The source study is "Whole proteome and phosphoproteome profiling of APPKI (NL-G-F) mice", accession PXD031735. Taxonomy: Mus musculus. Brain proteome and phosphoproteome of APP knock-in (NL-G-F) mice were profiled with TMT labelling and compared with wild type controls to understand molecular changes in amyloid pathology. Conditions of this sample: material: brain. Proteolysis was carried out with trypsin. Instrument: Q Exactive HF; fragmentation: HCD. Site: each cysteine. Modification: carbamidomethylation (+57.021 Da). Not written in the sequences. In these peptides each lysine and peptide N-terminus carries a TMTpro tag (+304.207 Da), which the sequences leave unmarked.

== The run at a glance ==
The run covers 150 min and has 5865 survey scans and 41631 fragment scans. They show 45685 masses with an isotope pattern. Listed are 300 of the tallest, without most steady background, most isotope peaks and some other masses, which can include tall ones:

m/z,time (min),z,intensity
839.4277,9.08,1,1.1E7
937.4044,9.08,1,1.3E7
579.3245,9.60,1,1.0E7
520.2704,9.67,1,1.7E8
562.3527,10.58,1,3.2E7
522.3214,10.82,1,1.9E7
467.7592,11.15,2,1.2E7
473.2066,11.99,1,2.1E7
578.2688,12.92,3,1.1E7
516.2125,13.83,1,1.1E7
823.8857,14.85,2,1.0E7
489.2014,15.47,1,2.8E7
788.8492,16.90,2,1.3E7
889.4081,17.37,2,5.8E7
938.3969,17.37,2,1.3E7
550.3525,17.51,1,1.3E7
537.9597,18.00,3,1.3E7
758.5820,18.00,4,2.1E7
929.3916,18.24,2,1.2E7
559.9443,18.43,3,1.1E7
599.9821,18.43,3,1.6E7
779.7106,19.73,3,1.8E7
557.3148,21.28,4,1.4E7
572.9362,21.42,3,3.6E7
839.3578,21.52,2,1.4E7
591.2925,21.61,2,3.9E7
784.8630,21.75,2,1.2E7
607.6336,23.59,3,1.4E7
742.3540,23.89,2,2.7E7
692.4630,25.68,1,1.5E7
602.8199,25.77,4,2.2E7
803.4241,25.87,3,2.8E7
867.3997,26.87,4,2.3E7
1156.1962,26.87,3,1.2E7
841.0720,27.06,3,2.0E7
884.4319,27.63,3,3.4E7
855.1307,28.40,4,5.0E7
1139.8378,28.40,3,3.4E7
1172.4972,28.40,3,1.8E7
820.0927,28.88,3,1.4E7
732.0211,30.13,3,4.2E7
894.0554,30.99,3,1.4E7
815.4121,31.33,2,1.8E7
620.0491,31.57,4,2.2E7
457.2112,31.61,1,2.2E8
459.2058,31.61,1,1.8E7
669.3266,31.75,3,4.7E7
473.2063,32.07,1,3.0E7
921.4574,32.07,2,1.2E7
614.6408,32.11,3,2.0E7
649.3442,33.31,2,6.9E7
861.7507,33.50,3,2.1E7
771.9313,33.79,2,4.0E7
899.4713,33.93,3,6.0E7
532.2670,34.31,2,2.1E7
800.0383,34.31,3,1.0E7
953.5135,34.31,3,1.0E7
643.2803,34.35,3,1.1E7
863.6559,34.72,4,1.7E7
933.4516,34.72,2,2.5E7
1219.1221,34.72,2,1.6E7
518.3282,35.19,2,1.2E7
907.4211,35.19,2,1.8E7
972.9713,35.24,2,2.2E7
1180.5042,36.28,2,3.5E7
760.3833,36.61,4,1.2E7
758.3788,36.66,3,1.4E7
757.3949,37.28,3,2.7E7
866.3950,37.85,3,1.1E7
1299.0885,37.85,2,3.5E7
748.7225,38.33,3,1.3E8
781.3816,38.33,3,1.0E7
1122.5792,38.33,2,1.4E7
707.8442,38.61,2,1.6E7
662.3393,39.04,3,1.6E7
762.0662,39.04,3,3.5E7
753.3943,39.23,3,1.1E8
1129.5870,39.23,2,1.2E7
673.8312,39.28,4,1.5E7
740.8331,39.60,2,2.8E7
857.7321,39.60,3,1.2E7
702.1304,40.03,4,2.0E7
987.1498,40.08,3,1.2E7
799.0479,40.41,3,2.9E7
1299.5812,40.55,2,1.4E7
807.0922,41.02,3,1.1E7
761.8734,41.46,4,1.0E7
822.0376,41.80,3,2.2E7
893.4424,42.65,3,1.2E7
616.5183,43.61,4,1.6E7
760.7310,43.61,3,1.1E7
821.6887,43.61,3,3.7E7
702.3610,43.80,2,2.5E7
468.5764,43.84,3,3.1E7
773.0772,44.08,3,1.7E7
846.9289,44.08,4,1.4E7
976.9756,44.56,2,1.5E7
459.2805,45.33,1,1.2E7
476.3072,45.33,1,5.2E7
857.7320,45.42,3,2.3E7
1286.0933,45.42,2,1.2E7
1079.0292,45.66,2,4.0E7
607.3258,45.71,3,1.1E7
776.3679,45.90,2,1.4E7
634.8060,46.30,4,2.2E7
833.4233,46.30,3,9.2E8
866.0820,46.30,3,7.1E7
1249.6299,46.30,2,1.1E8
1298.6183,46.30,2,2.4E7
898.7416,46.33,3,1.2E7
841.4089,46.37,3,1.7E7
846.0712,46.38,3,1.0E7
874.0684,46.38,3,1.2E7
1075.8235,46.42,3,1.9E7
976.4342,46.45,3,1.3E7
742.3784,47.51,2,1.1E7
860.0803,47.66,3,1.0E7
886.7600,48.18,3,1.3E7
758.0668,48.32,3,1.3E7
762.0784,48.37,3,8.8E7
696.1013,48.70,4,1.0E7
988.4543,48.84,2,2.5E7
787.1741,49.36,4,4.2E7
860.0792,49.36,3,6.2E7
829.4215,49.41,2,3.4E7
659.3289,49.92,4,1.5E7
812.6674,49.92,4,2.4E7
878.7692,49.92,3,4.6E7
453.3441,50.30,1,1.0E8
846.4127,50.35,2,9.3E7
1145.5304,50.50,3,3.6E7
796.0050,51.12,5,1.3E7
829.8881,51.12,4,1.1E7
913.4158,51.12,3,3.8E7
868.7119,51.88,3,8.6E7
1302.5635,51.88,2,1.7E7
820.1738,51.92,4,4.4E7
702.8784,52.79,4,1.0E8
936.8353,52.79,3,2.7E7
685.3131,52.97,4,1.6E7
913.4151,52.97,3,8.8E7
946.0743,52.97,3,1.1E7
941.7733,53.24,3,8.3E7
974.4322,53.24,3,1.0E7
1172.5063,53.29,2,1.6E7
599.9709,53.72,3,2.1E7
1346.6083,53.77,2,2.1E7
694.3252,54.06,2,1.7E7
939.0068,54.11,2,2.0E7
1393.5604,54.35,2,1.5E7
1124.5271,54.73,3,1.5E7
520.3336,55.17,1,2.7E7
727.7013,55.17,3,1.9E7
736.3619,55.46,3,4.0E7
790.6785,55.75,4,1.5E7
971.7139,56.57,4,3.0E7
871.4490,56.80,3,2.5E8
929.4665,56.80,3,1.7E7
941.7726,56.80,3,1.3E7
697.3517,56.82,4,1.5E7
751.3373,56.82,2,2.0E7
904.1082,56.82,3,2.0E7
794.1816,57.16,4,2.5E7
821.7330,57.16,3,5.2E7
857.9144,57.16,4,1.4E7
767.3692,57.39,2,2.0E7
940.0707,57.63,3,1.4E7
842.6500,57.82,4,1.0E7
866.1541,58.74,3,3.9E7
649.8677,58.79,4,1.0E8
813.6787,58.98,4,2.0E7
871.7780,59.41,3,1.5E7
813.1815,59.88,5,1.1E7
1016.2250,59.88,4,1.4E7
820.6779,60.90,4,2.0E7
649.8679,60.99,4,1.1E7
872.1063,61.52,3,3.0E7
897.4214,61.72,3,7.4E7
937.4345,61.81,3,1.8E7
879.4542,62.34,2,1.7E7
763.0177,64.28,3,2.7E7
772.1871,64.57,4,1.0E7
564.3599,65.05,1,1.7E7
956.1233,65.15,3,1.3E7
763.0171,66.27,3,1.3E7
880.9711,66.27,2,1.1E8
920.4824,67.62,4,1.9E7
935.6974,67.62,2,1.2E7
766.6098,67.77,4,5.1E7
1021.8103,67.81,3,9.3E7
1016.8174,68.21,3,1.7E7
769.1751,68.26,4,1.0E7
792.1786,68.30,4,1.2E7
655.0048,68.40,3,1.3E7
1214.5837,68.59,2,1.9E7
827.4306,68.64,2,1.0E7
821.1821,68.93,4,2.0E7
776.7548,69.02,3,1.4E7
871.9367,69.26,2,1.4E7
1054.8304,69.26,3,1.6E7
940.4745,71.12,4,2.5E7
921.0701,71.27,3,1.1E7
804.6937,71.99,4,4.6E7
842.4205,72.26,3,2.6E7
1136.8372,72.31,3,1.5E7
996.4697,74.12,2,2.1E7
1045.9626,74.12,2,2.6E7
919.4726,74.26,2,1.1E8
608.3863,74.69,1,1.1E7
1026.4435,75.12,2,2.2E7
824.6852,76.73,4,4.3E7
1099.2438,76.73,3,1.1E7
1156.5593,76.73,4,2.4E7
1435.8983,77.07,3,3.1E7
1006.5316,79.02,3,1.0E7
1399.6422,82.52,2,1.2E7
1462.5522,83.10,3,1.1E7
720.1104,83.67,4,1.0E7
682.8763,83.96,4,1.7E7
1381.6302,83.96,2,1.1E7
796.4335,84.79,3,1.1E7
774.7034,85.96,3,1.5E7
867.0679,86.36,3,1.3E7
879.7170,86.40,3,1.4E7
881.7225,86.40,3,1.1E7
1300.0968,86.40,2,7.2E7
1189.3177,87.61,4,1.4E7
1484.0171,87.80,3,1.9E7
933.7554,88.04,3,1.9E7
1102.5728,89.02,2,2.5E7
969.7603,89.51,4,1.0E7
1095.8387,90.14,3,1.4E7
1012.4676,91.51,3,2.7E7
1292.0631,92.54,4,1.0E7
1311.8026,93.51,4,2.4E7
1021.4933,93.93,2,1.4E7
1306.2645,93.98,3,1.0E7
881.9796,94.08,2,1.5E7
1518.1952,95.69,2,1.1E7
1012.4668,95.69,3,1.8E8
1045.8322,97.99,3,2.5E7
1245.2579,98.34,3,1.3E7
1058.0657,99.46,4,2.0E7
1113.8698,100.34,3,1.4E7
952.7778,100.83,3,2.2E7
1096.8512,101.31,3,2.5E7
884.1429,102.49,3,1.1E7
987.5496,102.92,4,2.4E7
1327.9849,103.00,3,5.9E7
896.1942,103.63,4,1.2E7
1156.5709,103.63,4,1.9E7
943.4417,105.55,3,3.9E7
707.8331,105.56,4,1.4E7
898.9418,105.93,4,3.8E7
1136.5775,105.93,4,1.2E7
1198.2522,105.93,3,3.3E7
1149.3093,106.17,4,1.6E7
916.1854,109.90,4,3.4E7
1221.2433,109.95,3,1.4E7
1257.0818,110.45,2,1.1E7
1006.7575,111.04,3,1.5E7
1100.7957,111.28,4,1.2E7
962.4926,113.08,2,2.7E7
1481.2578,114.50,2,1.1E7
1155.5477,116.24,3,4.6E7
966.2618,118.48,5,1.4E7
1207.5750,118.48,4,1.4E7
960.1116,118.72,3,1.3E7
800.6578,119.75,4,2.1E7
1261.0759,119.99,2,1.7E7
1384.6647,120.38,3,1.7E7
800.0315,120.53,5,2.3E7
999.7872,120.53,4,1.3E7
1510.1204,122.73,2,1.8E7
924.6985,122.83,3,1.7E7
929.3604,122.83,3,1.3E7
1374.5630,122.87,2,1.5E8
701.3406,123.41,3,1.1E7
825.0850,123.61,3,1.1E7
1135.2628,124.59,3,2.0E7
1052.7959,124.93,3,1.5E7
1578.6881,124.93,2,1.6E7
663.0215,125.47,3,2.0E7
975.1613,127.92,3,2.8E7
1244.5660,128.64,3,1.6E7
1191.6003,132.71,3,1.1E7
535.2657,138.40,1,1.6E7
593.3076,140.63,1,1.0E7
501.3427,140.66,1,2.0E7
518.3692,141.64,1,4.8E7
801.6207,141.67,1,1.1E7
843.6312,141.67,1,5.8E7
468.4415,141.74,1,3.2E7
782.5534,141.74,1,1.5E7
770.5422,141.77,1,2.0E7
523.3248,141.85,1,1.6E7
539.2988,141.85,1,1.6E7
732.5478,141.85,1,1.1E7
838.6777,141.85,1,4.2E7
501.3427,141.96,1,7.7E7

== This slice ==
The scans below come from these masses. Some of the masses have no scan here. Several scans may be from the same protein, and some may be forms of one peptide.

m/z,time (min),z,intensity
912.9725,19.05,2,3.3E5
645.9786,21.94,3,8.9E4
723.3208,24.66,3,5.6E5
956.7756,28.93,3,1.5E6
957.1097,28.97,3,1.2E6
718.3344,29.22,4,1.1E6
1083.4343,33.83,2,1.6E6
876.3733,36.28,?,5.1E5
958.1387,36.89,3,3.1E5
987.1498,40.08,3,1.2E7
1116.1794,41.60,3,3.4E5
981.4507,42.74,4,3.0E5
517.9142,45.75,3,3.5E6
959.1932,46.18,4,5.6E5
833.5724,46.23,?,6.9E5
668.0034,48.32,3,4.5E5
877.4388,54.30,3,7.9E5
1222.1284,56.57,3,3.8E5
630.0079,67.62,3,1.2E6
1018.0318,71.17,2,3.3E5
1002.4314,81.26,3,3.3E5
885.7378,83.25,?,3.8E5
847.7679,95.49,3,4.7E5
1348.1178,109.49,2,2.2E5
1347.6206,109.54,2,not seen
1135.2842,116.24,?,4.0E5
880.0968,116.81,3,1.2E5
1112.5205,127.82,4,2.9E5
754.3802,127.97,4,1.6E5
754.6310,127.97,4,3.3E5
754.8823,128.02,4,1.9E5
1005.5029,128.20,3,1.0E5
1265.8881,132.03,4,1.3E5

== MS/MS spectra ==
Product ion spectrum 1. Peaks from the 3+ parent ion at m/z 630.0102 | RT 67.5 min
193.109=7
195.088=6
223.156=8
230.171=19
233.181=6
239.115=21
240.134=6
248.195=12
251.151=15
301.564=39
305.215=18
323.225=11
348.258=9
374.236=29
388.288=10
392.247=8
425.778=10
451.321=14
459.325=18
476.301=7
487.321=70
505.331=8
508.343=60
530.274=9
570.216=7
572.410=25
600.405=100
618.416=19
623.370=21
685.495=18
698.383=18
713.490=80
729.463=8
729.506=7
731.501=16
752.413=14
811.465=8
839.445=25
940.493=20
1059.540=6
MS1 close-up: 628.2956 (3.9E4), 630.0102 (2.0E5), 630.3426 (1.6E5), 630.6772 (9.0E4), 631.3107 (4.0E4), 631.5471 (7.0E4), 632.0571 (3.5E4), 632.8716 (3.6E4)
Candidate peptides:
1. S(+79.97)IIIHTSEDGK, 99%
Protein: Cannabinoid receptor 1 (Cnr1, P47746)
Matched peaks:
internal IH-CO	223.16
internal HT	239.12
internal IH	251.15
intact tag	305.22
b5-H3PO4²⁺	425.78
y1	451.32
b6-H3PO4²⁺	476.30
b2-H3PO4	487.32
y2	508.34
y7-H2O²⁺	530.27
b3-H3PO4	600.41
y3	623.37
b3	698.38
b4-H3PO4	713.49
y4	752.41
b4	811.47
y5	839.45
y6	940.49
y7-H2O	1059.54

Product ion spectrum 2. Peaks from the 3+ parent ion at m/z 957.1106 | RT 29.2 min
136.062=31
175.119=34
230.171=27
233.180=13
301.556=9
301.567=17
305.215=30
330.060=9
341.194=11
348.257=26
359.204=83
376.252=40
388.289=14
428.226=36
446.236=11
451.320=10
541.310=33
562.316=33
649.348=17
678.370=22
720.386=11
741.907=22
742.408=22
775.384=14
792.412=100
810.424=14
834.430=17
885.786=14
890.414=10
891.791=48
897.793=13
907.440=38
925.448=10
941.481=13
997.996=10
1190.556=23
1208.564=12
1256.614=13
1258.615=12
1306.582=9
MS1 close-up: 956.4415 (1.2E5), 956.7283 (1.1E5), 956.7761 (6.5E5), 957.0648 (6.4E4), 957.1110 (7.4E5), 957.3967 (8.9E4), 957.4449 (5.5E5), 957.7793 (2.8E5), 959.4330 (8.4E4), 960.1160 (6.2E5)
Candidate peptides:
1. AGESANTKDS(+79.97)VDDNHLS(+79.97)PSR selected as M+1, 70%
2. AGESANT(+79.97)KDSVDDNHLS(+79.97)PSR selected as M+1, 25%
Positional isomers that this scan does not fully resolve.
Protein: Potassium voltage-gated channel subfamily B member 2 (Kcnb2, A6H8H5)
Matched peaks for the leading candidate:
y1	175.12
intact tag	305.22
y3-H2O	341.19
a1	348.26
y3	359.20
b1	376.25
y4-H3PO4	428.23
y5-H3PO4	541.31
b3	562.32
b4	649.35
y6-H3PO4	678.37
b5	720.39
b9²⁺	741.91
b9²⁺ iso1	742.41
y7-H3PO4	792.41
b6	834.43
y8-H3PO4	907.44
b14-H3PO4²⁺	998.00

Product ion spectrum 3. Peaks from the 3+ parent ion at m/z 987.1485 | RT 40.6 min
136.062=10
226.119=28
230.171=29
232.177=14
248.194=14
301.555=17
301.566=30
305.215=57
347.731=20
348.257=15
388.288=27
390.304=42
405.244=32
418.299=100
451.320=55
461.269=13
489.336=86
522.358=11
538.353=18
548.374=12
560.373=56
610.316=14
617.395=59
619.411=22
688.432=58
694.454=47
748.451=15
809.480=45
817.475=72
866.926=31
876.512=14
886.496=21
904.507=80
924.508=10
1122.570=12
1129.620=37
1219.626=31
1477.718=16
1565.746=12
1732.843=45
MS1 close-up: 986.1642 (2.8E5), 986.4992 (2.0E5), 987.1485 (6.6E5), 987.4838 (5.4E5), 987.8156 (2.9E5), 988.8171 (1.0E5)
Candidate peptides:
1. LAAGAESPQPASGNSPS(+79.97)EDDRSK, 98%
Protein: Protein kinase C epsilon type (Prkce, P16054)
Matched peaks:
internal PQ	226.12
intact tag	305.22
y3²⁺	347.73
a1	390.30
y4²⁺	405.24
b1	418.30
y1	451.32
b2	489.34
y2	538.35
b3	560.37
y8-H3PO4²⁺	610.32
b4	617.40
b5	688.43
y3	694.45
y4	809.48
b6	817.48
y14-H3PO4²⁺	866.93
a7	876.51
b7-H2O	886.50
b7	904.51
y5	924.51
y7-H3PO4	1122.57
b9	1129.62
y8-H3PO4	1219.63
y11-H3PO4	1477.72
y14-H3PO4	1732.84

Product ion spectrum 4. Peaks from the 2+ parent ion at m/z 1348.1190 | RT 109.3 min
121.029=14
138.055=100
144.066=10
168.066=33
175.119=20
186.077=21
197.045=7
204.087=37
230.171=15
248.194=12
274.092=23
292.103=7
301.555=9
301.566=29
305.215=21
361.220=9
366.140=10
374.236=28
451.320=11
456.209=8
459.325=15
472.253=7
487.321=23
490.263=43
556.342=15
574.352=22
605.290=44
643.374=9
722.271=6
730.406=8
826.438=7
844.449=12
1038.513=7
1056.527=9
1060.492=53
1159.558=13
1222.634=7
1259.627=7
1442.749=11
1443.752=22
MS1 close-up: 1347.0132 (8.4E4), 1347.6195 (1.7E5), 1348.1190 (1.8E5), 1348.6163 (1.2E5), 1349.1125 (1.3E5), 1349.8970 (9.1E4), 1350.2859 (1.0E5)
Candidate peptides:
1. S(+79.97)ISSS(+79.97)NPDLAVVPGSVDDEVSR selected as M+1, 45%
2. S(+79.97)ISS(+79.97)SNPDLAVVPGSVDDEVSR selected as M+1, 40%
3. another sequence or form, 15%
Positional isomers that this scan does not fully resolve.
Protein: Dedicator of cytokinesis protein 6 (Dock6, Q8VDR9)
Matched peaks for the leading candidate:
y1	175.12
intact tag	305.22
y3	361.22
internal PGSVD	456.21
y4-H2O	472.25
b2-H3PO4	487.32
y4	490.26
b3-H3PO4	574.35
y5	605.29
y10	1060.49
y11	1159.56
y14	1442.75
y14 iso1	1443.75

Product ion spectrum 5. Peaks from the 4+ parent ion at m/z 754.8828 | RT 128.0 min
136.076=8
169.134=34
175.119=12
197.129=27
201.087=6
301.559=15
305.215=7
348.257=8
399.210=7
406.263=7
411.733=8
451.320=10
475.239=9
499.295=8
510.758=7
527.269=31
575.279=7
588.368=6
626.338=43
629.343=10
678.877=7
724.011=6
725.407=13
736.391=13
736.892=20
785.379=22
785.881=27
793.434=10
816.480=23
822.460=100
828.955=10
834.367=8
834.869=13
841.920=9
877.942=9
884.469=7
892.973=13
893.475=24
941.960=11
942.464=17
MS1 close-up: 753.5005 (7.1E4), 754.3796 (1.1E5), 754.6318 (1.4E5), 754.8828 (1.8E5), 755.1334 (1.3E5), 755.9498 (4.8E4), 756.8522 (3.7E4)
Candidate peptides:
1. TLS(+79.97)LDTRDS(+79.97)VDLAELVPVVGAHSR selected as M+2, 60%
2. TLS(+79.97)LDT(+79.97)RDSVDLAELVPVVGAHSR selected as M+2, 30%
Positional isomers that this scan does not fully resolve.
Protein: Voltage-dependent T-type calcium channel subunit alpha (Cacna1i, E9Q7P2)
Matched peaks for the leading candidate:
internal VP-CO	169.13
y1	175.12
internal VP	197.13
internal AE	201.09
intact tag	305.22
y3	399.21
b1	406.26
y8²⁺	411.73
y5	527.27
b3-H3PO4	588.37
y6	626.34
y7	725.41
b11-H3PO4²⁺	785.38
b11-H3PO4²⁺ iso1	785.88
b5-H3PO4	816.48
y8	822.46
b11²⁺	834.37
b11²⁺ iso1	834.87
b12-H3PO4²⁺	841.92
b14-H3PO4²⁺	941.96
b14-H3PO4²⁺ iso1	942.46

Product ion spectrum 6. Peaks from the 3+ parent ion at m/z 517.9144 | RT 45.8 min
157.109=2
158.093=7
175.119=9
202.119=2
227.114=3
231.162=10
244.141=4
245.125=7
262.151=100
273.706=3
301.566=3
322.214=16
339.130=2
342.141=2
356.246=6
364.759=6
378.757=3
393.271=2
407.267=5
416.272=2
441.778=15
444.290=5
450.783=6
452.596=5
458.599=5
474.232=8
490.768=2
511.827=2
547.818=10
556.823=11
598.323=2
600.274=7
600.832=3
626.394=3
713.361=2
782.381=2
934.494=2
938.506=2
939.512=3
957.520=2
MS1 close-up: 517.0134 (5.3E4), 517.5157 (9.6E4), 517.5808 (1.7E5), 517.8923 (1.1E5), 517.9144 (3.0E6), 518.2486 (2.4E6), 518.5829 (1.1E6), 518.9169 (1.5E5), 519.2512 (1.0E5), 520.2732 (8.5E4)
Candidate peptides:
1. RLS(+79.97)LGS(+79.97)PDSR, 99%
Protein: Probable G-protein coupled receptor 162 (Gpr162, Q3UN16)
Matched peaks:
y1-H2O	157.11
y1-NH3	158.09
y1	175.12
b1²⁺	231.16
y2-H2O	244.14
y2-NH3	245.13
y2	262.15
b3-H3PO4²⁺	322.21
b4-H3PO4²⁺	378.76
b5-H3PO4²⁺	407.27
y4	474.23
b6-H3PO4²⁺	490.77
y6-H3PO4	600.27
y7-H3PO4	713.36

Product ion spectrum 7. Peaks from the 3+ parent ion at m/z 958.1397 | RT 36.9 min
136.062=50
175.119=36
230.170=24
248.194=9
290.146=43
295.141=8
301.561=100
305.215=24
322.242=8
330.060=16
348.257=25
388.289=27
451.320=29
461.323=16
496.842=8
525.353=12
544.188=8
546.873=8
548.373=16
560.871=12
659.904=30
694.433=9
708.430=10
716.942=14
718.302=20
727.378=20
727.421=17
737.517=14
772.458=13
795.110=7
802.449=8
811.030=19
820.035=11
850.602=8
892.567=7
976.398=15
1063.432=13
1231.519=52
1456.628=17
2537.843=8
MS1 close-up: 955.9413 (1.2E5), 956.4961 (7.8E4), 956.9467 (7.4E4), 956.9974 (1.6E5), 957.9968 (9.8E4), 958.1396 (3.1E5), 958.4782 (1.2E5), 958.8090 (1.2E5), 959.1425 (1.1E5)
Candidate peptides:
1. KLAAGAES(+79.97)PQPASGNSPSEDDR, 99%
Protein: Protein kinase C epsilon type (Prkce, P16054)
Matched peaks:
y1	175.12
y2	290.15
intact tag	305.22
b3²⁺	461.32
b4²⁺	496.84
b5²⁺	525.35
internal PSEDD	544.19
b6²⁺	560.87
b8-H3PO4²⁺	659.90
b9-H3PO4²⁺	708.43
y6	718.30
b1	737.52
b10-H3PO4²⁺	772.46
b2	850.60
y9	976.40
y10	1063.43
y12	1231.52
y14	1456.63

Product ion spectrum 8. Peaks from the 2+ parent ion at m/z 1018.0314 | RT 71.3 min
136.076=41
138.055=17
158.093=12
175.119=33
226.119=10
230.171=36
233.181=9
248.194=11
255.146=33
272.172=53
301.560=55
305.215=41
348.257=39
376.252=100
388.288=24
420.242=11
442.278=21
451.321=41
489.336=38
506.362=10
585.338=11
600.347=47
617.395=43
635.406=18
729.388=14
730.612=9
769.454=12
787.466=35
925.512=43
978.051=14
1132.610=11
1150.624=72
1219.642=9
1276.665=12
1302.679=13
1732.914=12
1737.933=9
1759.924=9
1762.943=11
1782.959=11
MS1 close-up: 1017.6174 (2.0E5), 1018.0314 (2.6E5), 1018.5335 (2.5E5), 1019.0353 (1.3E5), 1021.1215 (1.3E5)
Candidate peptides:
1. ALQTS(+79.97)PQPVEGTGLPR, 95%
Protein: Inositol hexakisphosphate and diphosphoinositol-pentakisphosphate kinase 1 (Ppip5k1, A2ARP1)
Matched peaks:
y1-NH3	158.09
y1	175.12
internal PQ	226.12
y2-NH3	255.15
y2	272.17
intact tag	305.22
a1	348.26
b1	376.25
y4	442.28
b2	489.34
y6	600.35
b3	617.40
y7	729.39
b5-H3PO4	787.47
y9	925.51
y11-H2O	1132.61
y11	1150.62
y12-H3PO4	1219.64

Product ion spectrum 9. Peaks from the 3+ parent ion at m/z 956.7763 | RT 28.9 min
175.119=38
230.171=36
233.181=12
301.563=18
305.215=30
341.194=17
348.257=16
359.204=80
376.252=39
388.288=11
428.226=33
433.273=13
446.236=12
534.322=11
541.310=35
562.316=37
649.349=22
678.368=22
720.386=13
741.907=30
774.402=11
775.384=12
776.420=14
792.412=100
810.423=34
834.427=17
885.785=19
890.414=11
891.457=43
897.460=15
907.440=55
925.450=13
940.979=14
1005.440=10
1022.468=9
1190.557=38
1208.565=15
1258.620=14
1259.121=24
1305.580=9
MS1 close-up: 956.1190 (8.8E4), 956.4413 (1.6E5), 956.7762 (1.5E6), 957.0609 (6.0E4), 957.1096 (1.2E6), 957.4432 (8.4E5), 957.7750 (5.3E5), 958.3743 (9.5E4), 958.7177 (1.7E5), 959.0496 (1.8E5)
Candidate peptides:
1. AGESANTKDS(+79.97)VDDNHLS(+79.97)PSR, 70%
2. AGESANT(+79.97)KDSVDDNHLS(+79.97)PSR, 25%
Positional isomers that this scan does not fully resolve.
Protein: Potassium voltage-gated channel subfamily B member 2 (Kcnb2, A6H8H5)
Matched peaks for the leading candidate:
y1	175.12
intact tag	305.22
y3-H2O	341.19
a1	348.26
y3	359.20
b1	376.25
y4-H3PO4	428.23
b2	433.27
a3	534.32
y5-H3PO4	541.31
b3	562.32
b4	649.35
y6-H3PO4	678.37
b5	720.39
b9²⁺	741.91
b10-H3PO4²⁺	776.42
y7-H3PO4	792.41
b6	834.43
y8-H3PO4	907.44
b13-H3PO4²⁺	940.98
y9-H3PO4	1022.47

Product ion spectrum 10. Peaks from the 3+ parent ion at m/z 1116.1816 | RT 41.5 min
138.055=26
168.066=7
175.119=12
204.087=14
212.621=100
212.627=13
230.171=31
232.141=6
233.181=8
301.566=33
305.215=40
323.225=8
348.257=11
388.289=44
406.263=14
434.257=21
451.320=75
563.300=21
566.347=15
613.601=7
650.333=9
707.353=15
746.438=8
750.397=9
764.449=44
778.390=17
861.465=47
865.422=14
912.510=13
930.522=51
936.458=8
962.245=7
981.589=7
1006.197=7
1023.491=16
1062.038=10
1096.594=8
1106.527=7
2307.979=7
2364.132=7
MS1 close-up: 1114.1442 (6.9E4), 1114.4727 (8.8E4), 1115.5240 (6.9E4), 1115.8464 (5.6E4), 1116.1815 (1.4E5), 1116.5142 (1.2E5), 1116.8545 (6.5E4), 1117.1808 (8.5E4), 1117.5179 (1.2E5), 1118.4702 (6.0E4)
Candidate peptides:
1. EESGASASTS(+79.97)PSEKTT(+79.97)PS(+79.97)PTDK, 35%
2. EESGASASTSPS(+79.97)EKTT(+79.97)PS(+79.97)PTDK, 15%
3. EESGASASTS(+79.97)PS(+79.97)EKTTPS(+79.97)PTDK, 10%
4. EESGASASTSPSEKT(+79.97)T(+79.97)PS(+79.97)PTDK, 10%
5. another sequence or form, 30%
Positional isomers that this scan does not fully resolve.
Protein: OTU domain-containing protein 7A (Otud7a, Q8R554), if the peptide is right
Matched peaks for the leading candidate:
intact tag	305.22
a1	406.26
b1	434.26
y1	451.32
b2	563.30
y2	566.35
b3	650.33
b4	707.35
y4-H2O	746.44
a5	750.40
y4	764.45
b5	778.39
b6	865.42
y6-H3PO4	930.52
b7	936.46
b8	1023.49
b9-H2O	1106.53

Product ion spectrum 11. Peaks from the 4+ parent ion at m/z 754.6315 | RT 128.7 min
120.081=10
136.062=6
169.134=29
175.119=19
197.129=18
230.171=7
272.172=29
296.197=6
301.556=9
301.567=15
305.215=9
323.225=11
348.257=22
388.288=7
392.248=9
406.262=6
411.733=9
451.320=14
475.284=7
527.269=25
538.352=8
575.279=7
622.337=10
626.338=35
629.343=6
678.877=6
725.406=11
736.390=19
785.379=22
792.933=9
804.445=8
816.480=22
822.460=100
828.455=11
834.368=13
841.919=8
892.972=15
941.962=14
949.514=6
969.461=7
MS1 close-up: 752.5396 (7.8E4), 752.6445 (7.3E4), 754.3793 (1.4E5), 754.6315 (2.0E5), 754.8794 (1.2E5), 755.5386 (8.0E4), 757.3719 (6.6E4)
Candidate peptides:
1. TLS(+79.97)LDTRDS(+79.97)VDLAELVPVVGAHSR selected as M+1, 55%
2. TLS(+79.97)LDT(+79.97)RDSVDLAELVPVVGAHSR selected as M+1, 25%
3. another sequence or form, 20%
Positional isomers that this scan does not fully resolve.
Protein: Voltage-dependent T-type calcium channel subunit alpha (Cacna1i, E9Q7P2), if the peptide is right
Matched peaks for the leading candidate:
internal VP-CO	169.13
y1	175.12
internal VP	197.13
internal VPV	296.20
intact tag	305.22
b1	406.26
y8²⁺	411.73
y5	527.27
y6	626.34
y7	725.41
b11-H3PO4²⁺	785.38
y8-H2O	804.45
b5-H3PO4	816.48
y8	822.46
b11²⁺	834.37
b12-H3PO4²⁺	841.92
b14-H3PO4²⁺	941.96

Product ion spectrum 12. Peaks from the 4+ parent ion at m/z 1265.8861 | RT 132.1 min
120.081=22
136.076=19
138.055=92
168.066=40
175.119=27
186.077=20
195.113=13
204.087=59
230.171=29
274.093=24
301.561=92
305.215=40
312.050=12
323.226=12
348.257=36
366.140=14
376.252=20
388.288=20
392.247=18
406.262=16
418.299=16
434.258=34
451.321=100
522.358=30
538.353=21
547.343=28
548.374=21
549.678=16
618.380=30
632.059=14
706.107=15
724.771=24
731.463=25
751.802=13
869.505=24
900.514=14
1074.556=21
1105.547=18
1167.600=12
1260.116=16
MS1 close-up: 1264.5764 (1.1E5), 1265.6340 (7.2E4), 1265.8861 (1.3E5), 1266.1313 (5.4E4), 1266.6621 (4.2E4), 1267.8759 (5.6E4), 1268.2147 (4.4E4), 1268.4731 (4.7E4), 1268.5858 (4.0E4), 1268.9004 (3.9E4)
Candidate peptides:
1. AASEQQADASGGDS(+79.97)PKDESKPPYSYAQLIVQAISSAQDR selected as M+2, 20%
2. AASEQQADASGGDSPKDESKPPYSY(+79.97)AQLIVQAISSAQDR selected as M+2, 10%
3. AASEQQADASGGDSPKDESKPPY(+79.97)SYAQLIVQAISSAQDR selected as M+2, 10%
4. AASEQQADAS(+79.97)GGDSPKDESKPPYSYAQLIVQAISSAQDR selected as M+2, 5%
5. another sequence or form, 55%
Positional isomers that this scan does not fully resolve.
Protein: Forkhead box protein K1 (Foxk1, P42128), if the peptide is right
Matched peaks for the leading candidate:
immonium Y	136.08
y1	175.12
intact tag	305.22
a1	348.26
b1	376.25
y10	1074.56
b8	1105.55

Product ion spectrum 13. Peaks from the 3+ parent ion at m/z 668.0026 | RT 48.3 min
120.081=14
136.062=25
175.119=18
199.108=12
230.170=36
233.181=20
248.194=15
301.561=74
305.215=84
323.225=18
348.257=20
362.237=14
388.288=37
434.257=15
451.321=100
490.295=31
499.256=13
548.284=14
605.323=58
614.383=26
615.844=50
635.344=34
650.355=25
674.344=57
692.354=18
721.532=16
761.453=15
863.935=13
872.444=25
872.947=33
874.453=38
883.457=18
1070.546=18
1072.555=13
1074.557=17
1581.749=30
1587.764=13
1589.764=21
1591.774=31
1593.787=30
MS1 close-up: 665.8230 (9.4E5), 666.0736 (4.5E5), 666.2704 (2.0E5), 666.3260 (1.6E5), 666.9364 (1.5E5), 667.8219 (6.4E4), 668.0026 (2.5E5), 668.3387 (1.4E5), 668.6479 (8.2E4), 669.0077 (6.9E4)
Candidate peptides:
1. GQDS(+79.97)PSREFYK, 90%
2. GQDSPS(+79.97)REFYK, 10%
Positional isomers that this scan does not fully resolve.
Protein: Protocadherin gamma-C5 (Pcdhgc5, Q91XW9)
Matched peaks for the leading candidate:
immonium F	120.08
intact tag	305.22
b1	362.24
y1	451.32
b2	490.30
b3	605.32
y2	614.38
y7²⁺	615.84
precursor-H3PO4³⁺	635.34
y8-H3PO4²⁺	650.36
b4-H3PO4	674.34
y3	761.45

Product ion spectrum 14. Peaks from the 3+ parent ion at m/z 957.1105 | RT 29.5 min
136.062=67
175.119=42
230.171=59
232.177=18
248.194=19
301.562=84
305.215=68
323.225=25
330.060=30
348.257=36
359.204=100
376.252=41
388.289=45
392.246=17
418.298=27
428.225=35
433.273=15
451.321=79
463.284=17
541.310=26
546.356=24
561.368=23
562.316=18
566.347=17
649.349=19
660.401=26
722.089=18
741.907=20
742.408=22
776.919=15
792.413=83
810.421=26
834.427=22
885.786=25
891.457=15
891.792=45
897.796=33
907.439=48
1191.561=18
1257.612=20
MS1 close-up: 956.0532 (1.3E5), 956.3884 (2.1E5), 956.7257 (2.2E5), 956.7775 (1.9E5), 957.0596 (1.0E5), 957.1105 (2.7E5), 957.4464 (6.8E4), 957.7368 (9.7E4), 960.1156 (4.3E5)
Candidate peptides:
1. AGESANTKDS(+79.97)VDDNHLS(+79.97)PSR selected as M+1, 85%
2. another sequence or form, 15%
Protein: Potassium voltage-gated channel subfamily B member 2 (Kcnb2, A6H8H5)
Matched peaks:
y1	175.12
intact tag	305.22
a1	348.26
y3	359.20
b1	376.25
y4-H3PO4	428.23
b2	433.27
y5-H3PO4	541.31
b3	562.32
b4	649.35
b9²⁺	741.91
b9²⁺ iso1	742.41
y7-H3PO4	792.41
b6	834.43
y8-H3PO4	907.44

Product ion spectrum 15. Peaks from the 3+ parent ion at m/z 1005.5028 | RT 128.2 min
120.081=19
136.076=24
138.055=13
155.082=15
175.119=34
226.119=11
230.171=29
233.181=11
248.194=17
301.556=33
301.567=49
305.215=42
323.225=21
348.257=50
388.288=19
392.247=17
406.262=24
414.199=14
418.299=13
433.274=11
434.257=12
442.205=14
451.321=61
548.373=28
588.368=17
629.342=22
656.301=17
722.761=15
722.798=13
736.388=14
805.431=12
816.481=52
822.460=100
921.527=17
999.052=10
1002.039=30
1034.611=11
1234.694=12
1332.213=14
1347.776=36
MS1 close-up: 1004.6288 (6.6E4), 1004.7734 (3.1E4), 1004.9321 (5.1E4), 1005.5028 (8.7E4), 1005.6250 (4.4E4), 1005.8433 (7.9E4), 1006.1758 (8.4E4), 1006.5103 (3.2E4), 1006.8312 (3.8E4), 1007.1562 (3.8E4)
Candidate peptides:
1. TLS(+79.97)LDTRDS(+79.97)VDLAELVPVVGAHSR, 55%
2. TLS(+79.97)LDT(+79.97)RDSVDLAELVPVVGAHSR, 35%
3. another sequence or form, 10%
Positional isomers that this scan does not fully resolve.
Protein: Voltage-dependent T-type calcium channel subunit alpha (Cacna1i, E9Q7P2)
Matched peaks for the leading candidate:
y1	175.12
intact tag	305.22
b1	406.26
b3-H3PO4	588.37
y8-NH3	805.43
b5-H3PO4	816.48
y8	822.46
y9	921.53
y19-H3PO4²⁺	1002.04
y10	1034.61
y12	1234.69
y13	1347.78

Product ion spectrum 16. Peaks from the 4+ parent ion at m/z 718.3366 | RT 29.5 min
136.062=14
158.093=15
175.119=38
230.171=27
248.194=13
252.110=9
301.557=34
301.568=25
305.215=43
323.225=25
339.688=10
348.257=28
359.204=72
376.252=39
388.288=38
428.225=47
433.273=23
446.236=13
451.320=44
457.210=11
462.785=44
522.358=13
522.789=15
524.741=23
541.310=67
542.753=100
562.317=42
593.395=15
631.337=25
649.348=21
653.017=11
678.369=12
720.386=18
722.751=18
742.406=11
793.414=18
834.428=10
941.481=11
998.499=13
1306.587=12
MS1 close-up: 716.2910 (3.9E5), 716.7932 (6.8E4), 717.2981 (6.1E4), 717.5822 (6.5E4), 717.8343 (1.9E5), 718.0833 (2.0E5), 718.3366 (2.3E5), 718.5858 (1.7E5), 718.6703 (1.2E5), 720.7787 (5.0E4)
Candidate peptides:
1. AGESANTKDS(+79.97)VDDNHLS(+79.97)PSR selected as M+2, 75%
2. AGESANT(+79.97)KDSVDDNHLS(+79.97)PSR selected as M+2, 20%
Positional isomers that this scan does not fully resolve.
Protein: Potassium voltage-gated channel subfamily B member 2 (Kcnb2, A6H8H5)
Matched peaks for the leading candidate:
y1-NH3	158.09
y1	175.12
internal NH	252.11
intact tag	305.22
y6-H3PO4²⁺	339.69
a1	348.26
y3	359.20
b1	376.25
y4-H3PO4	428.23
b2	433.27
y5-H3PO4	541.31
b3	562.32
b4-H2O	631.34
b4	649.35
y6-H3PO4	678.37
b5	720.39
b6	834.43

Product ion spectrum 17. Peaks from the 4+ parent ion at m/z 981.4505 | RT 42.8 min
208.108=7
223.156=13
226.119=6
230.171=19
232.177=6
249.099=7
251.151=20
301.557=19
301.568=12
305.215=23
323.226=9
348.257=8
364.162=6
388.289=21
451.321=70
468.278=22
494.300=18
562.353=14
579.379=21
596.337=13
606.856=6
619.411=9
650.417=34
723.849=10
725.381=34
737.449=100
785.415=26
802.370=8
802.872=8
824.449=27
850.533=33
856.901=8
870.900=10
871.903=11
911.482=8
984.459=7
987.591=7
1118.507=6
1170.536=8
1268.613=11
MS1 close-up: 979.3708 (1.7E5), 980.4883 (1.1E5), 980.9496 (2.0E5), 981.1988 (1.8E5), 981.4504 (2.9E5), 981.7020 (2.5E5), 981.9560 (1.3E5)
Candidate peptides:
1. YQEVSQNDS(+79.97)HEHLNNTSSSS(+79.97)PQHLSAQK selected as M+2, 45%
2. YQEVSQNDS(+79.97)HEHLNNTS(+79.97)SSSPQHLSAQK selected as M+2, 15%
3. YQEVSQNDS(+79.97)HEHLNNTSS(+79.97)SSPQHLSAQK selected as M+2, 15%
4. YQEVSQNDS(+79.97)HEHLNNTSSS(+79.97)SPQHLSAQK selected as M+2, 15%
5. another sequence or form, 10%
Positional isomers that this scan does not fully resolve.
Protein: Potassium voltage-gated channel subfamily B member 2 (Kcnb2, A6H8H5)
Matched peaks for the leading candidate:
internal HL-CO	223.16
internal PQ	226.12
internal HL	251.15
intact tag	305.22
y1	451.32
b1	468.28
y6²⁺	494.30
y2-NH3	562.35
y2	579.38
b2	596.34
y8²⁺	606.86
y3	650.42
b3	725.38
y4	737.45
b11-H3PO4²⁺	802.37
b11-H3PO4²⁺ iso1	802.87
b4	824.45
y5	850.53
b12-H3PO4²⁺	870.90
b5	911.48
b14-H3PO4²⁺	984.46
y6	987.59
b8	1268.61

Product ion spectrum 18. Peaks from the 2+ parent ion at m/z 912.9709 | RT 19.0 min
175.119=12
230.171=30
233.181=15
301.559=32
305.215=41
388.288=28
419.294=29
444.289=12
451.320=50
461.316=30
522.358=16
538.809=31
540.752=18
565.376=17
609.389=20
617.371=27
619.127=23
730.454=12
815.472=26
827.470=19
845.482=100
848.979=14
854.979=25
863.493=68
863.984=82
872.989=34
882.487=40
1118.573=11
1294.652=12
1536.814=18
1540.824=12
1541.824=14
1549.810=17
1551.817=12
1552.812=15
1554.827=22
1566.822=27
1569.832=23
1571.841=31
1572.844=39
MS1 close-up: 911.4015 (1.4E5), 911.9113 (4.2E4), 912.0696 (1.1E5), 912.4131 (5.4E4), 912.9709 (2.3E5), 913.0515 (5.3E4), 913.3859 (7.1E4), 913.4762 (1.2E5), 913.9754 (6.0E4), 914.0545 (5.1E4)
Candidate peptides:
1. RSS(+79.97)LDGSESAK, 70%
2. RS(+79.97)SLDGSESAK, 25%
Positional isomers that this scan does not fully resolve.
Protein: Probable G-protein coupled receptor 162 (Gpr162, Q3UN16)
Matched peaks for the leading candidate:
intact tag	305.22
y1	451.32
b1	461.32
y2	522.36
y3	609.39
b3-H3PO4	617.37
b4-H3PO4	730.45
b5-H3PO4	845.48
precursor-H3PO4²⁺	863.98
y6	882.49
b8-H3PO4	1118.57

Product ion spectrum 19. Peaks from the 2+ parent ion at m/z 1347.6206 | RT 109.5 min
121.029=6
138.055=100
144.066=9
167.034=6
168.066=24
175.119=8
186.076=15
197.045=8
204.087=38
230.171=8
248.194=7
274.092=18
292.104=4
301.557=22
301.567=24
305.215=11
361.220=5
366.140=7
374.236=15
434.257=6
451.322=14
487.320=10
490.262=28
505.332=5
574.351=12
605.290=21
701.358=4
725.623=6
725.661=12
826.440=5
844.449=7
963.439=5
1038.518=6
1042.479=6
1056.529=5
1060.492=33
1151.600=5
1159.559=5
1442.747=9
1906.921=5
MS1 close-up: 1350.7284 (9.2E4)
Candidate peptides:
1. S(+79.97)ISSS(+79.97)NPDLAVVPGSVDDEVSR, 25%
2. S(+79.97)ISS(+79.97)SNPDLAVVPGSVDDEVSR, 25%
3. SIS(+79.97)S(+79.97)SNPDLAVVPGSVDDEVSR, 20%
4. SIS(+79.97)SS(+79.97)NPDLAVVPGSVDDEVSR, 15%
5. another sequence or form, 15%
Positional isomers that this scan does not fully resolve.
Protein: Dedicator of cytokinesis protein 6 (Dock6, Q8VDR9)
Matched peaks for the leading candidate:
y1	175.12
intact tag	305.22
y3	361.22
b2-H3PO4	487.32
y4	490.26
b3-H3PO4	574.35
y5	605.29
y9	963.44
y10-H2O	1042.48
y10	1060.49
y11	1159.56
y14	1442.75

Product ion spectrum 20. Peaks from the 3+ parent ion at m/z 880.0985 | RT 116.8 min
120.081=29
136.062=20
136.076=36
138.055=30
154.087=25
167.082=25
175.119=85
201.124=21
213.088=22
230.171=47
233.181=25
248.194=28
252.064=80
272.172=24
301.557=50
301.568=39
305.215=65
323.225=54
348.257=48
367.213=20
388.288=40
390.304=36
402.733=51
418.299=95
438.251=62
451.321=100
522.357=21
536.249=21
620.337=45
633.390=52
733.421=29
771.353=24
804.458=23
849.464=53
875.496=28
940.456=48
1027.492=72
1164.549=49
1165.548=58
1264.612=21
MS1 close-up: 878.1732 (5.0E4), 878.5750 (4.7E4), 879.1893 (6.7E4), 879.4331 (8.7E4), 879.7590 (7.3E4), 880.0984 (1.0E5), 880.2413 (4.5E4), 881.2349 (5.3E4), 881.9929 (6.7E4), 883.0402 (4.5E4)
Candidate peptides:
1. TQQAAAPQQAAAPEPTS(+79.97)AFNPR selected as M+2, 30%
2. TQQAAAPQQAAAPEPT(+79.97)SAFNPR selected as M+2, 25%
3. another sequence or form, 45%
Positional isomers that this scan does not fully resolve.
Protein: E3 ubiquitin-protein ligase RNF213 (Rnf213, E9Q555), if the peptide is right
Matched peaks for the leading candidate:
immonium F	120.08
y1	175.12
y2	272.17
intact tag	305.22
b4	733.42
b5	804.46
b6	875.50

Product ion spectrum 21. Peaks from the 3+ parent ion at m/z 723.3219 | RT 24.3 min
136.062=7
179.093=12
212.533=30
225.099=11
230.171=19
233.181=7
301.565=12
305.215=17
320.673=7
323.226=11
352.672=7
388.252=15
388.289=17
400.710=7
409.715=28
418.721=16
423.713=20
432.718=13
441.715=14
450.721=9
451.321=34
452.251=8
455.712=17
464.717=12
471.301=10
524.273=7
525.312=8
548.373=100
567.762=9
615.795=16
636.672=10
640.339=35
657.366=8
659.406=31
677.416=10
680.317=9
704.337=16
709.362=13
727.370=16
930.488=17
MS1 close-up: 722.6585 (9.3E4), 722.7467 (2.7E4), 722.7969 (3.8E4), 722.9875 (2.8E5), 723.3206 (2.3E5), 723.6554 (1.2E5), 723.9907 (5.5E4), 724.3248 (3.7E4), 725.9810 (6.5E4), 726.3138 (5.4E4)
Candidate peptides:
1. CSSTTSSQSEPS(+79.97)EQLR, 30%
2. CSSTTSSQS(+79.97)EPSEQLR, 5%
3. CS(+79.97)STTSSQSEPSEQLR, 5%
4. another sequence or form, 60%
Positional isomers that this scan does not fully resolve.
Protein: HCMV-interacting protein (Rad54l2, O35695), if the peptide is right
Matched peaks for the leading candidate:
intact tag	305.22
a2	524.27

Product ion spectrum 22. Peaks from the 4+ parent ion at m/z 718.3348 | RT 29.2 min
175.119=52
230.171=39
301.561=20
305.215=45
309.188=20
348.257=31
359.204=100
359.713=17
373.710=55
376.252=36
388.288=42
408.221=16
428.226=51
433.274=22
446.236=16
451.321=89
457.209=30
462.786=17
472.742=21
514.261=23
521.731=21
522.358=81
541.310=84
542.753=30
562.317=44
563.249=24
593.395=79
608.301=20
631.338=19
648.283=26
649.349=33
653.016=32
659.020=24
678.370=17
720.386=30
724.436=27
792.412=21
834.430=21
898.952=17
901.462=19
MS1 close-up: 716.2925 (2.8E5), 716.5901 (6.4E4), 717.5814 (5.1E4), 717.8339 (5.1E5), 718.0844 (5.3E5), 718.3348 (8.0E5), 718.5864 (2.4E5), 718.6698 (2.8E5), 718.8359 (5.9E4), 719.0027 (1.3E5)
Candidate peptides:
1. AGESANTKDS(+79.97)VDDNHLS(+79.97)PSR selected as M+2, 85%
2. AGESANT(+79.97)KDSVDDNHLS(+79.97)PSR selected as M+2, 15%
Positional isomers that this scan does not fully resolve.
Protein: Potassium voltage-gated channel subfamily B member 2 (Kcnb2, A6H8H5)
Matched peaks for the leading candidate:
y1	175.12
intact tag	305.22
a1	348.26
y3	359.20
b1	376.25
y4-H3PO4	428.23
b2	433.27
y5-H3PO4	541.31
b3	562.32
b4-H2O	631.34
b4	649.35
y6-H3PO4	678.37
b5	720.39
y7-H3PO4	792.41
b6	834.43

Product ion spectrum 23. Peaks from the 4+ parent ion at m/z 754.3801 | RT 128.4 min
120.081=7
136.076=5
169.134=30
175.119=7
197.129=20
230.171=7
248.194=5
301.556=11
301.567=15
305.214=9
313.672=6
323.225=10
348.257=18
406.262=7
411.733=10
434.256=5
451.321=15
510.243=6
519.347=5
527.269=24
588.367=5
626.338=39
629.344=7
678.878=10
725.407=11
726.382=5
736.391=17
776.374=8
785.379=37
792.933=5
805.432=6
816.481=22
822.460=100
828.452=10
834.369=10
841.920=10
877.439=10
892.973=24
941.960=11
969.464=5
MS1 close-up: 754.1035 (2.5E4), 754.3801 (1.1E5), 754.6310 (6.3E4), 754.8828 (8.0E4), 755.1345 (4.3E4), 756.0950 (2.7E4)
Candidate peptides:
1. TLS(+79.97)LDTRDS(+79.97)VDLAELVPVVGAHSR, 65%
2. TLS(+79.97)LDT(+79.97)RDSVDLAELVPVVGAHSR, 30%
Positional isomers that this scan does not fully resolve.
Protein: Voltage-dependent T-type calcium channel subunit alpha (Cacna1i, E9Q7P2)
Matched peaks for the leading candidate:
internal VP-CO	169.13
y1	175.12
internal VP	197.13
intact tag	305.21
y6²⁺	313.67
b1	406.26
y8²⁺	411.73
y5-NH3	510.24
b2	519.35
y5	527.27
b3-H3PO4	588.37
y6	626.34
y7	725.41
b11-H3PO4²⁺	785.38
y8-NH3	805.43
b5-H3PO4	816.48
y8	822.46
b11²⁺	834.37
b12-H3PO4²⁺	841.92
b13-H3PO4²⁺	877.44
b14-H3PO4²⁺	941.96

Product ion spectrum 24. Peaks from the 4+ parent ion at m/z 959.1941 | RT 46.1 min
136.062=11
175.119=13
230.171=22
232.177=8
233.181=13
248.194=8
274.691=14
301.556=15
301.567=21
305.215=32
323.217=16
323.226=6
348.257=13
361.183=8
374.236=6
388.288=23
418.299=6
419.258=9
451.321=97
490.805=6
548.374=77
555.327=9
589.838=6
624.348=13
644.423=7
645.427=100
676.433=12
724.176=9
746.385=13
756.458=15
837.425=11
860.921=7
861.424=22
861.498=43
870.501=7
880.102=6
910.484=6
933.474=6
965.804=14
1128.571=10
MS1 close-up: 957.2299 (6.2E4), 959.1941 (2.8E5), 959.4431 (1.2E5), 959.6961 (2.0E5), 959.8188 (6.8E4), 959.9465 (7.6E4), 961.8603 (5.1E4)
Candidate peptides:
1. NKEES(+79.97)S(+79.97)EDEEKES(+79.97)EEEQPPK, 85%
2. another sequence or form, 15%
Protein: Protein DEK (Dek, Q7TNV0)
Matched peaks:
y2²⁺	274.69
intact tag	305.22
y3²⁺	323.22
b1	419.26
y1	451.32
b3²⁺	490.81
y2	548.37
b4²⁺	555.33
b5-H3PO4²⁺	589.84
y3	645.43
y4-NH3	756.46

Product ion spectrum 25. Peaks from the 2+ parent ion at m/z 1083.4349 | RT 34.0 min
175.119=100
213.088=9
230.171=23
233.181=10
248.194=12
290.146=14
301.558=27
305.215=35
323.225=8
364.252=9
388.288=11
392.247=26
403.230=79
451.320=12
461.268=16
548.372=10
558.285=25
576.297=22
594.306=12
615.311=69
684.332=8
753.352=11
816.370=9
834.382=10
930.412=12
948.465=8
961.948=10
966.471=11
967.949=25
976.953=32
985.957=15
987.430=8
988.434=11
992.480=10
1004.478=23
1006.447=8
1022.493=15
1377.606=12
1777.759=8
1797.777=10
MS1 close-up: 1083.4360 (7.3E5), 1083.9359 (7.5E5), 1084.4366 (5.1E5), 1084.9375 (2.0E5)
Candidate peptides:
1. SS(+79.97)DEENGPPSS(+79.97)PDLDR, 90%
Protein: Proline-rich AKT1 substrate 1 (Akt1s1, Q9D1F4)
Matched peaks:
y1	175.12
internal PD	213.09
y2	290.15
intact tag	305.22
a1	364.25
b1	392.25
y3	403.23
b2-H3PO4	461.27
b3-H3PO4	576.30
y5	615.31
y6-H3PO4	684.33
b5-H3PO4	834.38
y10-H3PO4	1022.49

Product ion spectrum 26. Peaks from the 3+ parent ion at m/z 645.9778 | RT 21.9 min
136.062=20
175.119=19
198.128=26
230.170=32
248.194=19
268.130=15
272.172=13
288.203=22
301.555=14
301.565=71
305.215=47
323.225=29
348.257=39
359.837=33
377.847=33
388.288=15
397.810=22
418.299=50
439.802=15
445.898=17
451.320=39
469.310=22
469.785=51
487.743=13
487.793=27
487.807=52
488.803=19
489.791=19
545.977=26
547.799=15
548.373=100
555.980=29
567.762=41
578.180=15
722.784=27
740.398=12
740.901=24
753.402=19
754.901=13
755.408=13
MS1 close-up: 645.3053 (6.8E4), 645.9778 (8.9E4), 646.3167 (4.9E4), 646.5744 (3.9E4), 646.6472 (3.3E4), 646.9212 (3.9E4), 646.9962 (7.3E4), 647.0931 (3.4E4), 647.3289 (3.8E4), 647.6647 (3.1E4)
Candidate peptides: unassigned

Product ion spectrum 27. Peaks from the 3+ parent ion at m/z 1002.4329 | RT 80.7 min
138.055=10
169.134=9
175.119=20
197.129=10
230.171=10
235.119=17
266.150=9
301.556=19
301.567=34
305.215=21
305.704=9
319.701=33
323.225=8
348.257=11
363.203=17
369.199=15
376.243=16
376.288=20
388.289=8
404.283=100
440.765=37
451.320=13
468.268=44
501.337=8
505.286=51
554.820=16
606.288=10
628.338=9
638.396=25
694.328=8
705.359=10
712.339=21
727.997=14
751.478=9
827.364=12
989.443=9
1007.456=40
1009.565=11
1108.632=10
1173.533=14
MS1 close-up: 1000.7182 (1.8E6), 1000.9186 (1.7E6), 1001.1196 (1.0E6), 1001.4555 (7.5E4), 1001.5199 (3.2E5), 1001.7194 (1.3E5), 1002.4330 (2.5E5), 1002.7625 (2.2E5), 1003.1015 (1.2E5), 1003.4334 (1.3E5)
Candidate peptides:
1. VPHLEEVM(+15.99)S(+79.97)PVTT(+79.97)PT(+79.97)DEDVGHR, 70%
2. VPHLEEVM(+15.99)SPVT(+79.97)T(+79.97)PT(+79.97)DEDVGHR, 15%
3. VPHLEEVM(+15.99)S(+79.97)PVT(+79.97)TPT(+79.97)DEDVGHR, 5%
Positional isomers that this scan does not fully resolve.
Protein: Protein Aster-B (Gramd1b, Q80TI0)
Matched peaks for the leading candidate:
internal PV-CO	169.13
y1	175.12
internal PV	197.13
internal PH	235.12
intact tag	305.22
b3²⁺	319.70
y3	369.20
b4²⁺	376.24
a1	376.29
b1	404.28
b5²⁺	440.77
y4	468.27
b2	501.34
b6²⁺	505.29
b7²⁺	554.82
internal PHLEE	606.29
b8²⁺	628.34
b3	638.40
y6-H2O	694.33
internal PHLEEV	705.36
y6	712.34
b4	751.48
y7	827.36
y9-H3PO4	1007.46
b6	1009.57
b7	1108.63

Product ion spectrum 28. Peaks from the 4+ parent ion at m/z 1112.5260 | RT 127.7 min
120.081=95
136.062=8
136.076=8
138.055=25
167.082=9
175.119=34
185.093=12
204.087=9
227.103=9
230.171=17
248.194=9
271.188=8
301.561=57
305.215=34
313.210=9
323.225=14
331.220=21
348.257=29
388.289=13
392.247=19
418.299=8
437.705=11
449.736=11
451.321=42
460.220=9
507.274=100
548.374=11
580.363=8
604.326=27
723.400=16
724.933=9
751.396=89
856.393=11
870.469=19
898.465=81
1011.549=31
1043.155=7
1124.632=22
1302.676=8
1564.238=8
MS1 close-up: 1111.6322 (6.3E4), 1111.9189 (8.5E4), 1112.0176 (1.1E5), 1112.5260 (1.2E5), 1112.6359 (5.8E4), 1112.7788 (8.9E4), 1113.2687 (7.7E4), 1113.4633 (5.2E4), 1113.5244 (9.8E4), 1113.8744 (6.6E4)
Candidate peptides: no confident match

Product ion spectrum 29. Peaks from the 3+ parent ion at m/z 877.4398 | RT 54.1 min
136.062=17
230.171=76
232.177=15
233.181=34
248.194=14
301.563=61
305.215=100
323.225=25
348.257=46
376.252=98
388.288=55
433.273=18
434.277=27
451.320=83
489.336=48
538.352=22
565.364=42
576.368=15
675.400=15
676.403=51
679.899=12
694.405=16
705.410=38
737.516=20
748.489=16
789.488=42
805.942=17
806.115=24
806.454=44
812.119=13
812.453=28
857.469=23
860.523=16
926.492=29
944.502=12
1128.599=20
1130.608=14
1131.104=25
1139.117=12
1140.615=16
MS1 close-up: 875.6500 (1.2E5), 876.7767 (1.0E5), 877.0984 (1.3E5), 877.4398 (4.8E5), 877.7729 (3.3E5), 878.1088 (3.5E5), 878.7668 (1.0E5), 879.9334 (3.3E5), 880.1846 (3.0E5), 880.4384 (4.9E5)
Candidate peptides:
1. ALSETSS(+79.97)NKS(+79.97)YENK, 45%
2. ALSETS(+79.97)SNKS(+79.97)YENK, 40%
3. ALSETS(+79.97)S(+79.97)NKSYENK, 10%
Positional isomers that this scan does not fully resolve.
Protein: Potassium voltage-gated channel subfamily B member 2 (Kcnb2, A6H8H5)
Matched peaks for the leading candidate:
intact tag	305.22
a1	348.26
b1	376.25
y1	451.32
b2	489.34
y2	565.36
b3	576.37
y6-H3PO4²⁺	679.90
y3	694.41
b4	705.41
b5	806.45
y4	857.47
y5-H3PO4	926.49

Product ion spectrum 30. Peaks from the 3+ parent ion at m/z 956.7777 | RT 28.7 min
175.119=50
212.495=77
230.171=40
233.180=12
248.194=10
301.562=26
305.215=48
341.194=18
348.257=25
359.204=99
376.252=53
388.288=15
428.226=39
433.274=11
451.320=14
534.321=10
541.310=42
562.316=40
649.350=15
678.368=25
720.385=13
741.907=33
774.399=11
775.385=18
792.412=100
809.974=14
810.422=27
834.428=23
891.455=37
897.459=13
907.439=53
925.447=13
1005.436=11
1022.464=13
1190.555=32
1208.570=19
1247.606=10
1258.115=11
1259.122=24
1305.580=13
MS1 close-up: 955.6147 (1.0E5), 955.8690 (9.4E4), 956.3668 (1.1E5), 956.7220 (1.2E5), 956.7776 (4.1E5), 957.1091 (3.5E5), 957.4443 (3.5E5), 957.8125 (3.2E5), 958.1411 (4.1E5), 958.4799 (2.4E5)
Candidate peptides:
1. AGESANTKDS(+79.97)VDDNHLS(+79.97)PSR, 55%
2. AGESANT(+79.97)KDSVDDNHLS(+79.97)PSR, 40%
Positional isomers that this scan does not fully resolve.
Protein: Potassium voltage-gated channel subfamily B member 2 (Kcnb2, A6H8H5)
Matched peaks for the leading candidate:
y1	175.12
intact tag	305.22
y3-H2O	341.19
a1	348.26
y3	359.20
b1	376.25
y4-H3PO4	428.23
b2	433.27
a3	534.32
y5-H3PO4	541.31
b3	562.32
b4	649.35
y6-H3PO4	678.37
b5	720.39
b9²⁺	741.91
y7-H3PO4	792.41
b6	834.43
y8-H3PO4	907.44
y9-H3PO4	1022.46

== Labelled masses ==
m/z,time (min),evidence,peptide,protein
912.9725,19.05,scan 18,RSS(+79.97)LDGSESAK (site uncertain),Gpr162
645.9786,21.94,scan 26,no label,-
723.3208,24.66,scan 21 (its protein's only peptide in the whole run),CSSTTSSQSEPS(+79.97)EQLR (only a guess),"Rad54l2, if the peptide is right (rests on one peptide)"
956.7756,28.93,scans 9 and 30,AGESANTKDS(+79.97)VDDNHLS(+79.97)PSR (site uncertain),Kcnb2
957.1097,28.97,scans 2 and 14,AGESANTKDS(+79.97)VDDNHLS(+79.97)PSR selected as M+1,Kcnb2
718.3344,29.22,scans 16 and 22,AGESANTKDS(+79.97)VDDNHLS(+79.97)PSR selected as M+2 (site uncertain),Kcnb2
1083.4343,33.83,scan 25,SS(+79.97)DEENGPPSS(+79.97)PDLDR,Akt1s1
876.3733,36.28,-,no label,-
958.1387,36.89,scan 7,KLAAGAES(+79.97)PQPASGNSPSEDDR,Prkce
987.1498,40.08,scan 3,LAAGAESPQPASGNSPS(+79.97)EDDRSK,Prkce
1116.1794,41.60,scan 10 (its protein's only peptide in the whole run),EESGASASTS(+79.97)PSEKTT(+79.97)PS(+79.97)PTDK (only a guess),"Otud7a, if the peptide is right (rests on one peptide)"
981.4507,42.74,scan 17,YQEVSQNDS(+79.97)HEHLNNTSSSS(+79.97)PQHLSAQK selected as M+2 (site uncertain),Kcnb2
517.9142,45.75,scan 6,RLS(+79.97)LGS(+79.97)PDSR,Gpr162
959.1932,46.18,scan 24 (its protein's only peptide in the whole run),NKEES(+79.97)S(+79.97)EDEEKES(+79.97)EEEQPPK,Dek (rests on one peptide)
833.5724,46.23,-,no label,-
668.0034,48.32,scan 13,GQDS(+79.97)PSREFYK (site uncertain),Pcdhgc5
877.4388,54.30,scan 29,ALSETSS(+79.97)NKS(+79.97)YENK (site uncertain),Kcnb2
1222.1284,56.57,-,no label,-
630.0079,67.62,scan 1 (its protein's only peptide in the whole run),S(+79.97)IIIHTSEDGK,Cnr1 (rests on one peptide)
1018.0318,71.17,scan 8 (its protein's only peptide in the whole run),ALQTS(+79.97)PQPVEGTGLPR,Ppip5k1 (rests on one peptide)
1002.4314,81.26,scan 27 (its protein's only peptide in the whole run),VPHLEEVM(+15.99)S(+79.97)PVTT(+79.97)PT(+79.97)DEDVGHR (site uncertain),Gramd1b (rests on one peptide)
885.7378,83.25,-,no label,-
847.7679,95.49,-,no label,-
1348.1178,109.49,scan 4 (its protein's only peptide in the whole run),S(+79.97)ISSS(+79.97)NPDLAVVPGSVDDEVSR selected as M+1 (site uncertain),Dock6 (rests on one peptide)
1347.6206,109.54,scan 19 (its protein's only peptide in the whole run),S(+79.97)ISSS(+79.97)NPDLAVVPGSVDDEVSR (site uncertain),Dock6 (rests on one peptide)
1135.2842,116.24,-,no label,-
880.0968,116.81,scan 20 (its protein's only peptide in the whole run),TQQAAAPQQAAAPEPTS(+79.97)AFNPR selected as M+2 (only a guess),"Rnf213, if the peptide is right (rests on one peptide)"
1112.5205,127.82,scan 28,no label,-
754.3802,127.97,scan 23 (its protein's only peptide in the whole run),TLS(+79.97)LDTRDS(+79.97)VDLAELVPVVGAHSR (site uncertain),Cacna1i (rests on one peptide)
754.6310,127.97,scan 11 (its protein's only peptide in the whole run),TLS(+79.97)LDTRDS(+79.97)VDLAELVPVVGAHSR selected as M+1 (uncertain),"Cacna1i, if the peptide is right (rests on one peptide)"
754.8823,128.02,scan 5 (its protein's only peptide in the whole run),TLS(+79.97)LDTRDS(+79.97)VDLAELVPVVGAHSR selected as M+2 (site uncertain),Cacna1i (rests on one peptide)
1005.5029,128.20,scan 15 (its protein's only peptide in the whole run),TLS(+79.97)LDTRDS(+79.97)VDLAELVPVVGAHSR (site uncertain),Cacna1i (rests on one peptide)
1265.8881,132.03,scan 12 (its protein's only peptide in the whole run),AASEQQADASGGDS(+79.97)PKDESKPPYSYAQLIVQAISSAQDR selected as M+2 (only a guess),"Foxk1, if the peptide is right (rests on one peptide)"

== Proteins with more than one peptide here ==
- Scans 2, 9, 14, 16, 17, 22, 29 and 30: 3 peptides of Potassium voltage-gated channel subfamily B member 2 (Kcnb2, A6H8H5). These scans cover residues 472-491 and 498-539 of its 907 residues.
- Scans 3 and 7: 2 peptides of Protein kinase C epsilon type (Prkce, P16054). These scans cover residues 322-345 of its 737 residues.
- Scans 6 and 18: 2 peptides of Probable G-protein coupled receptor 162 (Gpr162, Q3UN16). These scans cover residues 254-264 and 537-546 of its 588 residues.